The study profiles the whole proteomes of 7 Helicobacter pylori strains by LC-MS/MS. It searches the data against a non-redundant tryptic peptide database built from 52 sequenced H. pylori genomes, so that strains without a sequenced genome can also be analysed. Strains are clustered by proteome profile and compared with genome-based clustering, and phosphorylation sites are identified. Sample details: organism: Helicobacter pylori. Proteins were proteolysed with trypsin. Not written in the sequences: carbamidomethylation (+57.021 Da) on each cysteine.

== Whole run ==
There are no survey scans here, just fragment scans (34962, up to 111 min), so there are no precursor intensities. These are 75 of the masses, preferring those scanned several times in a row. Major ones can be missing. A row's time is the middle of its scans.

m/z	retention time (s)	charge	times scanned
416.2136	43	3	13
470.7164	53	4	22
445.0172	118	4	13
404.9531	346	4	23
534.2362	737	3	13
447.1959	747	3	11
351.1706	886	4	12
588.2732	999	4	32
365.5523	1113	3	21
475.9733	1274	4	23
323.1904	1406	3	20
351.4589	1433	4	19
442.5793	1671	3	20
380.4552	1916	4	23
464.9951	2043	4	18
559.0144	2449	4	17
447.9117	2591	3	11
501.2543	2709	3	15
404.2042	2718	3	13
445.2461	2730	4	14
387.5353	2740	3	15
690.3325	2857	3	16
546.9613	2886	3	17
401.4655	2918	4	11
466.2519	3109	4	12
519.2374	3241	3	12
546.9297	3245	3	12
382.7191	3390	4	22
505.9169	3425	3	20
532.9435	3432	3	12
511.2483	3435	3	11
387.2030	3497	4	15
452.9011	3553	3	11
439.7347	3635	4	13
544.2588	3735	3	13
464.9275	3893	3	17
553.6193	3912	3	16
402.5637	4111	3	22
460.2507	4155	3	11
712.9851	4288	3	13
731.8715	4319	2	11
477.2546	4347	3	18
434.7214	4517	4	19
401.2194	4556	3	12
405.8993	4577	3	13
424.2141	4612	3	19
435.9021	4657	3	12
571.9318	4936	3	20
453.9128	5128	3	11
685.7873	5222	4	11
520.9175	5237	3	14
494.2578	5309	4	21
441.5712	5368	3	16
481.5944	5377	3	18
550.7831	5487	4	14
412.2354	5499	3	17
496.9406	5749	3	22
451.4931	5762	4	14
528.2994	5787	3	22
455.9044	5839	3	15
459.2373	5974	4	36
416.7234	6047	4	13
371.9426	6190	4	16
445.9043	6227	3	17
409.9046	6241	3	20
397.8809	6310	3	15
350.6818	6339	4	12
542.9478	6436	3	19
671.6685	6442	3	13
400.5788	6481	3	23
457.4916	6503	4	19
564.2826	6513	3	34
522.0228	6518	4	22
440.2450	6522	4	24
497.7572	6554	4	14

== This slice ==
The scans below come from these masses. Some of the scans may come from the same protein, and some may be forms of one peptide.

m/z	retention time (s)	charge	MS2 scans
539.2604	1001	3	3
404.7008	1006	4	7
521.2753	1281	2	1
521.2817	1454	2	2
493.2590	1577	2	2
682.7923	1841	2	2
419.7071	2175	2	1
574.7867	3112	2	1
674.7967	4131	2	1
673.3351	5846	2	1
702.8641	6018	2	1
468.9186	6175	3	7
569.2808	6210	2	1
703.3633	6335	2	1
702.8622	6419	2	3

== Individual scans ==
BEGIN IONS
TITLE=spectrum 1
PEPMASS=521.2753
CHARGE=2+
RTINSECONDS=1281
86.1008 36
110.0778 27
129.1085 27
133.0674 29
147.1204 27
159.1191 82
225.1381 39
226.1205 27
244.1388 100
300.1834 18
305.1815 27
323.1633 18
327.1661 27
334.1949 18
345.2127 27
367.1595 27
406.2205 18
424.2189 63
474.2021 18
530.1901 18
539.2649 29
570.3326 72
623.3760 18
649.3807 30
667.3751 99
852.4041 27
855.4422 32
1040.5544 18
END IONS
Identified fragments:
  226.1205 b3-H2O
  327.1661 PQT internal
  334.1949 y6^2
  345.2127 y3
  424.2189 PPQT internal
  570.3326 y5
  667.3751 y6
  855.4422 y8
Suggested sequence: SVGMPPQTPK
Confidence: 90%
From: Urease accessory protein UreF (ureF, A0A6F8EFB2)

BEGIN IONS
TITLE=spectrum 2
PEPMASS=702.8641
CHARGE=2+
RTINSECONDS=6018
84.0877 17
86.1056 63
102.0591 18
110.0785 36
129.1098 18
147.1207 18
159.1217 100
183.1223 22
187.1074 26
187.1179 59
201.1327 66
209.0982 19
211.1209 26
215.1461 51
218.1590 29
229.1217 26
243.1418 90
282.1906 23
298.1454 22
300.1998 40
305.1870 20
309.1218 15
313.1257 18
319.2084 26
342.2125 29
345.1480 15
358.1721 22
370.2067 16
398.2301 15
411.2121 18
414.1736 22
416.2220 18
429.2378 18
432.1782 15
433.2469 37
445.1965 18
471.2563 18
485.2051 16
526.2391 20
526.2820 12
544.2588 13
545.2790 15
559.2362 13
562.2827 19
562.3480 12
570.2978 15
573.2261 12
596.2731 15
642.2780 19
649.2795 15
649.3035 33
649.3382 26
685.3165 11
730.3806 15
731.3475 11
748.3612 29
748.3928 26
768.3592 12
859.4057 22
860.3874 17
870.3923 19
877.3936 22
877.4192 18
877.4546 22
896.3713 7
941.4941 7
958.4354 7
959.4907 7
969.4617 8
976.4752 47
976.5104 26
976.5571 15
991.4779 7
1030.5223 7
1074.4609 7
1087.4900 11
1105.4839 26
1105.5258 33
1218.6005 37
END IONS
Identified fragments:
  187.1074 b2
  416.2220 y4-NH3
  429.2378 b4
  433.2469 y4
  544.2588 y10-H2O^2
  562.2827 y5
  649.3035 y6
  730.3806 y7-H2O
  731.3475 y7-NH3
  748.3928 y7
  859.4057 y8-H2O
  860.3874 y8-NH3
  877.4192 y8
  976.5104 y9
  1105.5258 y10
  1218.6005 y11
Suggested sequence: SVIEVEVSENTAK
Confidence: 99%
From: Adenylate kinase (adk, A0A1Q9J9V1)

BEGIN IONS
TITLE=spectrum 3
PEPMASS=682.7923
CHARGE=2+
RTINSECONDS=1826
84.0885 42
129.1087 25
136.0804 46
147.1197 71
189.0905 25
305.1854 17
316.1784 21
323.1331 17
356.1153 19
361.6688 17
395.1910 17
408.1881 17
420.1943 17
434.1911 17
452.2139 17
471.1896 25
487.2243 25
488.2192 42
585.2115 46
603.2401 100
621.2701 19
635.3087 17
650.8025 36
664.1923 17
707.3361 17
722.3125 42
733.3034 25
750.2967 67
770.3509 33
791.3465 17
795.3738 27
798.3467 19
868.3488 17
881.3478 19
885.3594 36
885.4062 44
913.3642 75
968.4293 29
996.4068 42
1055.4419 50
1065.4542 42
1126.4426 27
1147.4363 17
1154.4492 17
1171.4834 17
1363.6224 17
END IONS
Identified fragments:
  189.0905 a2
  305.1854 y3
  452.2139 y4
  471.1896 b4-NH3
  488.2192 b4
  603.2401 b5
  722.3125 a6
  750.2967 b6
  913.3642 b7
  996.4068 b8-CH4SO
  1147.4363 b9
Suggested sequence: DTDRDFYM[+15.9949]SAK
Confidence: 99%
From: ATP-dependent Clp protease proteolytic subunit (clpP, P56156)

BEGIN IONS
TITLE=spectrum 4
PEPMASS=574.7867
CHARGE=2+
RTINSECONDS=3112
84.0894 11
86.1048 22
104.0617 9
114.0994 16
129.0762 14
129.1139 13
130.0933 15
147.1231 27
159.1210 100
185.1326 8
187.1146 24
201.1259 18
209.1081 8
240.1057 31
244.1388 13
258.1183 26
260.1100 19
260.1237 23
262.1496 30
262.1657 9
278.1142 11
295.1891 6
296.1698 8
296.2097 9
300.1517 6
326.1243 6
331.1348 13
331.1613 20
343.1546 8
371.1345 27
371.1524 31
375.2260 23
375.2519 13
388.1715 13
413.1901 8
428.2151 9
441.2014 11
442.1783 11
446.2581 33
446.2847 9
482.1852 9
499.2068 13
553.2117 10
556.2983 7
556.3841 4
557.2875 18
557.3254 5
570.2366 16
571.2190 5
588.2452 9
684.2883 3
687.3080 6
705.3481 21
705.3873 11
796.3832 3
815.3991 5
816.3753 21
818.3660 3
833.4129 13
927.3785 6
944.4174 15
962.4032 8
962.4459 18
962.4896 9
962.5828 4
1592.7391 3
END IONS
Identified fragments:
  375.2260 y3
  446.2581 y4
  556.2983 y5-H2O
  557.2875 y5-NH3
  705.3481 y6
  815.3991 y7-H2O
  816.3753 y7-NH3
  833.4129 y7
  962.4459 y8
Suggested sequence: SVEQMQALDK
Confidence: 90%
From: Adenylate kinase (adk, A0A1Q9J9V1)

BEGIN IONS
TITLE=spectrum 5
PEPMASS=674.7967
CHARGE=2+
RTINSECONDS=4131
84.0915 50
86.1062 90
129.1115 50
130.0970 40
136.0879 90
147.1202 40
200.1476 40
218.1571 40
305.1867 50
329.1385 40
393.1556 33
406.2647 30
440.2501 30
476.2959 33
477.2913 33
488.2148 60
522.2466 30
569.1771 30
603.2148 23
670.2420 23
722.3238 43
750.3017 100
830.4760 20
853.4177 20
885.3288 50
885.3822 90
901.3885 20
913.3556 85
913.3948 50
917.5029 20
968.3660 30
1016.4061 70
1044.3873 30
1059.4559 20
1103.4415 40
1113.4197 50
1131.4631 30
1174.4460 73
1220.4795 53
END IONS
Compared with scan 3, this peptide measures about 15.99 Da lighter. Shared peaks include that scan's b4, b6, b7 and y3. Moved by the same mass: that scan's b9 to 1131.4631.
Identified fragments:
  305.1867 y3
  488.2148 b4
  750.3017 b6
  885.3822 a7
  913.3556 b7
  1113.4197 b9-H2O
  1131.4631 b9
Suggested sequence: DTDRDFYMSAK
Confidence: 98%
From: ATP-dependent Clp protease proteolytic subunit (clpP, P56156)

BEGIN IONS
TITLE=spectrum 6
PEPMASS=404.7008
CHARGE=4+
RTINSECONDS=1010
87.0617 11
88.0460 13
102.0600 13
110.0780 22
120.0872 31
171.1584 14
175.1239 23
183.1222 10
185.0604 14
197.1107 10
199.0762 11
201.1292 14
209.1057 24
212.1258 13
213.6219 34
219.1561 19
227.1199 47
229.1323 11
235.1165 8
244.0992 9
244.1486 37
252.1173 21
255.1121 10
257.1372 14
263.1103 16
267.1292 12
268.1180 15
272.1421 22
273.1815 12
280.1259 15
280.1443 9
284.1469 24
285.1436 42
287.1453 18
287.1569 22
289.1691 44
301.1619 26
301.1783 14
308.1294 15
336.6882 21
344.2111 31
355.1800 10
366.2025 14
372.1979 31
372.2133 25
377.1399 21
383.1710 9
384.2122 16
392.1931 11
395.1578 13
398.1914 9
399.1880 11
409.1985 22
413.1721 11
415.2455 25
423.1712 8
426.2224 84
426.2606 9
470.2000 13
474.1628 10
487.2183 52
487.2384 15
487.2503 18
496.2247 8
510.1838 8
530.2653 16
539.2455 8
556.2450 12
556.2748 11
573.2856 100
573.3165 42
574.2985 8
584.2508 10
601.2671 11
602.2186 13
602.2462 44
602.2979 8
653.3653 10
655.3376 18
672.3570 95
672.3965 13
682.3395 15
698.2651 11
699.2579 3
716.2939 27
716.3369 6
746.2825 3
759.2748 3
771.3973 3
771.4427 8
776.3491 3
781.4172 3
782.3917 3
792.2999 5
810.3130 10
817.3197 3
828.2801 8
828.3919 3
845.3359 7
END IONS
Identified fragments:
  287.1453 y4^2
  301.1619 b3
  336.6882 y5^2
  372.1979 b4
  409.1985 y3-NH3
  423.1712 b8^2
  426.2224 y3
  470.2000 b5-NH3
  487.2183 b5
  556.2748 y9-H2O^2
  573.2856 y4
  584.2508 b6-H2O
  602.2462 b6
  655.3376 y5-NH3
  672.3570 y5
  699.2579 b7-NH3
  716.2939 b7
  845.3359 b8
Suggested sequence: SRGADDNEVVFHNR
Confidence: 99%
From: Adenylate kinase (adk, A0A1Q9J9V1)

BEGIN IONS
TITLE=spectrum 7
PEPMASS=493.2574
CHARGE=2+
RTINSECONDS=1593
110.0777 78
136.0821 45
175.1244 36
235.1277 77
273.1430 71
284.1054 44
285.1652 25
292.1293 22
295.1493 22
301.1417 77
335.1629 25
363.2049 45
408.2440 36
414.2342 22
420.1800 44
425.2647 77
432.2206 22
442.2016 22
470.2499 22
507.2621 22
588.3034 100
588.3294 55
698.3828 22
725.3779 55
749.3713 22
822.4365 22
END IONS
Identified fragments:
  425.2647 y3
  588.3294 y4
  725.3779 y5
  822.4365 y6
Suggested sequence: YPHYHLR
Confidence: 98%
From: Flagellar assembly factor FliW 2 (fliW2, Q9ZJL5)

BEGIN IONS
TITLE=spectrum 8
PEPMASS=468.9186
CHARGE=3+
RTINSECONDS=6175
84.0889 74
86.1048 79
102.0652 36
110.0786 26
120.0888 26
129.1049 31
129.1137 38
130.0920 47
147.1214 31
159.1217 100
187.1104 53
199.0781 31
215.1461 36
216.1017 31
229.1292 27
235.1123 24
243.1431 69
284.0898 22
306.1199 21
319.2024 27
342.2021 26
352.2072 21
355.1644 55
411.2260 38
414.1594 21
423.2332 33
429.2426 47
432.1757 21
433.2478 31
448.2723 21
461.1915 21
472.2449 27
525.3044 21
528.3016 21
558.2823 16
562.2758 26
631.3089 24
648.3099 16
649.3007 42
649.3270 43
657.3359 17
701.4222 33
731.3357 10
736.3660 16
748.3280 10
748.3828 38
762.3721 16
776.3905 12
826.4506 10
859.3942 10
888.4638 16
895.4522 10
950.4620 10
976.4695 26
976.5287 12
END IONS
Same neutral mass as scan 2, at another charge, but 3 min later. The peaks in common include scan 2's b2, b4, y4, y5 and y7.
Identified fragments:
  129.1049 y1-H2O
  187.1104 b2
  319.2024 y3
  411.2260 b4-H2O
  429.2426 b4
  432.1757 SENT internal
  433.2478 y4
  528.3016 b5
  562.2758 y5
  631.3089 y6-H2O
  649.3270 y6
  657.3359 b6
  748.3828 y7
Suggested sequence: SVIEVEVSENTAK
Confidence: 99%
From: Adenylate kinase (adk, A0A1Q9J9V1)

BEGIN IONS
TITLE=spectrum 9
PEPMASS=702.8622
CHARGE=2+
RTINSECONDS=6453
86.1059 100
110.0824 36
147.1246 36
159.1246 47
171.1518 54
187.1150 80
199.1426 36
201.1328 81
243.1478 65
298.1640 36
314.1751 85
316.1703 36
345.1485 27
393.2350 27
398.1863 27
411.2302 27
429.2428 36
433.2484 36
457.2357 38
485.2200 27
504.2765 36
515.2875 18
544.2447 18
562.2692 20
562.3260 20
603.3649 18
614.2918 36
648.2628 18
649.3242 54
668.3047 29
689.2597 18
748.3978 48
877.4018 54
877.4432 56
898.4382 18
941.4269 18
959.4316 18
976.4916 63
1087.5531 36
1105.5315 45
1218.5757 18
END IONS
The same precursor as scan 2, but 7 min later. Recurring here: scan 2's b4, y4 and y7.
Identified fragments:
  345.1485 ENT internal
  411.2302 b4-H2O
  429.2428 b4
  433.2484 y4
  457.2357 EVEV internal
  649.3242 y6
  748.3978 y7
  877.4432 y8
  1087.5531 y10-H2O
Suggested sequence: SVIEVEVSENTAK
Confidence: 99%
From: Adenylate kinase (adk, A0A1Q9J9V1)

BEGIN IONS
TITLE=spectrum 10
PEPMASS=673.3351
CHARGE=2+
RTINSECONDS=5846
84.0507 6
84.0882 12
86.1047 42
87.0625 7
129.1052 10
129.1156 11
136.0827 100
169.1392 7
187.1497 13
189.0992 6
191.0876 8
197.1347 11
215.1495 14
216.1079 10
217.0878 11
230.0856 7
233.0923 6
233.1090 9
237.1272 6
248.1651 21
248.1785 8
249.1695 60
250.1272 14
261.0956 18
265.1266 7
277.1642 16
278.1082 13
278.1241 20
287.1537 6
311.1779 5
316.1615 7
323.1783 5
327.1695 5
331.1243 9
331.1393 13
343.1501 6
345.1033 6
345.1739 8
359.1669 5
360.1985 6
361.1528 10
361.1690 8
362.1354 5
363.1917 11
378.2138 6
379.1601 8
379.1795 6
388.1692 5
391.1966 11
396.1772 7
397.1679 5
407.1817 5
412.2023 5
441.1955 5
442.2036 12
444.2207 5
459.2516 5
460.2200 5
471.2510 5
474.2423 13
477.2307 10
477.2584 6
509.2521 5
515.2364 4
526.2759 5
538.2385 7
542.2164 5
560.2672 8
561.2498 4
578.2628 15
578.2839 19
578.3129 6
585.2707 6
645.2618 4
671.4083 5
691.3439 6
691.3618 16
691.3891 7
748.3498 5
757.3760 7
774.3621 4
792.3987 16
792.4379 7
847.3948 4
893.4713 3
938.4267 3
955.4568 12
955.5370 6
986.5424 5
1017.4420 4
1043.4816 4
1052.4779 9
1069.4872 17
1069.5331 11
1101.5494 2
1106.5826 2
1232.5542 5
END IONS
Identified fragments:
  248.1651 y2
  345.1739 y3-H2O
  363.1917 y3
  391.1966 b3
  477.2307 y4
  560.2672 y5-H2O
  561.2498 y5-NH3
  578.2839 y5
  691.3618 y6
  792.3987 y7
  955.4568 y8
  1052.4779 y9-NH3
  1069.5331 y9
Suggested sequence: LYNYTLTNDTK
Confidence: 99%
From: Ribosomal protein uS12 methylthiotransferase RimO (rimO, A0AAE7TSG5)

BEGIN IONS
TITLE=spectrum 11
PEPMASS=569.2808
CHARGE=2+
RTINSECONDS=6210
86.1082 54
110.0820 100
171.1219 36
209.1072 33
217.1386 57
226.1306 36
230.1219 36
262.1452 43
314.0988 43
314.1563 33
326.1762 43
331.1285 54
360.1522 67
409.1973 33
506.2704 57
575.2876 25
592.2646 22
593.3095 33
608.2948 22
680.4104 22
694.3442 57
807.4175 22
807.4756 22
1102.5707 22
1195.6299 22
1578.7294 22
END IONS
Identified fragments:
  314.0988 b3-NH3
  331.1285 b3
  506.2704 y4
  575.2876 y5-H2O
  694.3442 y6
  807.4175 y7
Suggested sequence: TNDLTSPFDK
Confidence: 90%
From: Outer membrane family protein (F7218_07290, A0A7K1P1R9)

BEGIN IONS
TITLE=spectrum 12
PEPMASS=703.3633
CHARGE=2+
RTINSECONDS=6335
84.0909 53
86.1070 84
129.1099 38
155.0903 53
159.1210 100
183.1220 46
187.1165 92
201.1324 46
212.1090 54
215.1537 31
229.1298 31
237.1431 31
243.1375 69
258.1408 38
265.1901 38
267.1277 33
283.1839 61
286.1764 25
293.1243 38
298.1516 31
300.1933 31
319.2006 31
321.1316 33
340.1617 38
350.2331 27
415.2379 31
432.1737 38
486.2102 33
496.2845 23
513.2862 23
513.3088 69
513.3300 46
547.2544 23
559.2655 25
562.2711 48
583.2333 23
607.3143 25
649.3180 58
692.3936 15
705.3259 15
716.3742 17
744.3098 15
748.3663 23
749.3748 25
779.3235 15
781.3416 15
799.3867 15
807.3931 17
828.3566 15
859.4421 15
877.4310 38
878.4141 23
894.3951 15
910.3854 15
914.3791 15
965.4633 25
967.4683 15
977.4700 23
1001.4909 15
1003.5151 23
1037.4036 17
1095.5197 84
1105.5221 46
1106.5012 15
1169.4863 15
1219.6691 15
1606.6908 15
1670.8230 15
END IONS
Identified fragments: nothing assigned
Suggested sequence: no confident match

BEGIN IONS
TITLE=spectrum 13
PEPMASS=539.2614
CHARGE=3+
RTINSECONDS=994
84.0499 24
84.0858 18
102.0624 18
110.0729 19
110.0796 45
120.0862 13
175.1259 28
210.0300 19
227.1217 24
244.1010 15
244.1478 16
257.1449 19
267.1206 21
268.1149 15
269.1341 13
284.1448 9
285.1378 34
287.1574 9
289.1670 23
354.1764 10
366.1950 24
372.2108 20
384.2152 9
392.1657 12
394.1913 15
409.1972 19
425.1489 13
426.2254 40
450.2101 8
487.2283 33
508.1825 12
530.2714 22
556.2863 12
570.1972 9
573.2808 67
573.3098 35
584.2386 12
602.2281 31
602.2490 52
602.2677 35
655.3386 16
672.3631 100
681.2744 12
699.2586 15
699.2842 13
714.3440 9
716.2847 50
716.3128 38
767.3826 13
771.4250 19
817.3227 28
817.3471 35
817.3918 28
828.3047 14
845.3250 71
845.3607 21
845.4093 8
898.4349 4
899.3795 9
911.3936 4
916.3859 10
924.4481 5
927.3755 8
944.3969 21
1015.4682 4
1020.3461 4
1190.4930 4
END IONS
Same neutral mass as scan 6, at another charge and at about the same time. Recurring here: that scan's b5, b6, b7, b8, y3, y4 and y5.
Identified fragments:
  110.0729 imm. H
  289.1670 y2
  409.1972 y3-NH3
  426.2254 y3
  487.2283 b5
  573.2808 y4
  584.2386 b6-H2O
  602.2490 b6
  655.3386 y5-NH3
  672.3631 y5
  699.2586 b7-NH3
  716.2847 b7
  771.4250 y6
  828.3047 b8-NH3
  845.3250 b8
  927.3755 b9-NH3
  944.3969 b9
Suggested sequence: SRGADDNEVVFHNR
Confidence: 99%
From: Adenylate kinase (adk, A0A1Q9J9V1)

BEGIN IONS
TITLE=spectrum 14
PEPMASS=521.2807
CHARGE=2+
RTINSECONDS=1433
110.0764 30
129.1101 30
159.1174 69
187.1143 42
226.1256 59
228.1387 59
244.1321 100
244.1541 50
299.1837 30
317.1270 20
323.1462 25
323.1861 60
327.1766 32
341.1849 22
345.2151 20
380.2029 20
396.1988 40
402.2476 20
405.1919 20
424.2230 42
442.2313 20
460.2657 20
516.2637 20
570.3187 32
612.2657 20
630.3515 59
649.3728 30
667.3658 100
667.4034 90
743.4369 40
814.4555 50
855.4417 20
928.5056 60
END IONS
The same precursor as scan 1, but 3 min later. Shared peaks include that scan's y3, y5, y6 and y8.
Identified fragments:
  244.1321 b3
  345.2151 y3
  424.2230 PPQT internal
  570.3187 y5
  649.3728 y6-H2O
  667.3658 y6
  855.4417 y8
Suggested sequence: SVGMPPQTPK
Confidence: 99%
From: Urease accessory protein UreF (ureF, A0A6F8EFB2)

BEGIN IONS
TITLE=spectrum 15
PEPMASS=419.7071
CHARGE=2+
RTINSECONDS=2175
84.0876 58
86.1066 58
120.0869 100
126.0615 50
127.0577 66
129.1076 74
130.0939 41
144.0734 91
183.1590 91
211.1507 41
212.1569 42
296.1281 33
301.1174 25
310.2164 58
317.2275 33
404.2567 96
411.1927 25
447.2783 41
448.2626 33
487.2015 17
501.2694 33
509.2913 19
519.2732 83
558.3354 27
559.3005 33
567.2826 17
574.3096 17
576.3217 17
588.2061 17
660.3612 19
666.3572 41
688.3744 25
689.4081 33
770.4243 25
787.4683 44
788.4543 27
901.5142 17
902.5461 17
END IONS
Identified fragments:
  404.2567 y4
  411.1927 precursor-NH3^2
  501.2694 y5-H2O
  519.2732 y5
  666.3572 y6
Suggested sequence: GDFDSGLK
Confidence: 65%
From: ABC transporter permease (HK440_03665, A0AAE7DUA4), if the peptide is right

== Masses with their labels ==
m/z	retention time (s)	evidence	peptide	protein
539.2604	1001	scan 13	SRGADDNEVVFHNR	adk
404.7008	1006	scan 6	SRGADDNEVVFHNR	adk
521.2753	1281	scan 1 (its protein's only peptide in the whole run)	SVGMPPQTPK	ureF (rests on one peptide)
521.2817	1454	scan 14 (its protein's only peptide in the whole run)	SVGMPPQTPK	ureF (rests on one peptide)
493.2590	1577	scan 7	YPHYHLR	fliW2
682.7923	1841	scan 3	DTDRDFYM[+15.9949]SAK	clpP
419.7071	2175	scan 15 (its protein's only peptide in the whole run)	GDFDSGLK (uncertain)	ABC transporter permease (A0AAE7DUA4), if the peptide is right (rests on one peptide)
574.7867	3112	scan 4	SVEQMQALDK	adk
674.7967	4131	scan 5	DTDRDFYMSAK	clpP
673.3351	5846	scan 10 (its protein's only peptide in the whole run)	LYNYTLTNDTK	rimO (rests on one peptide)
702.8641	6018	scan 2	SVIEVEVSENTAK	adk
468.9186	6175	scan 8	SVIEVEVSENTAK	adk
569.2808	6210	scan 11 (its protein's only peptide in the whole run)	TNDLTSPFDK	Outer membrane family protein (A0A7K1P1R9) (rests on one peptide)
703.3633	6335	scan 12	unlabelled	-
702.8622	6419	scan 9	SVIEVEVSENTAK	adk

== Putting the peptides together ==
- Scans 2, 4, 6, 8, 9 and 13: 3 peptides of Adenylate kinase (adk, A0A1Q9J9V1). These scans cover residues 92-101, 113-125 and 132-145 of its 191 residues.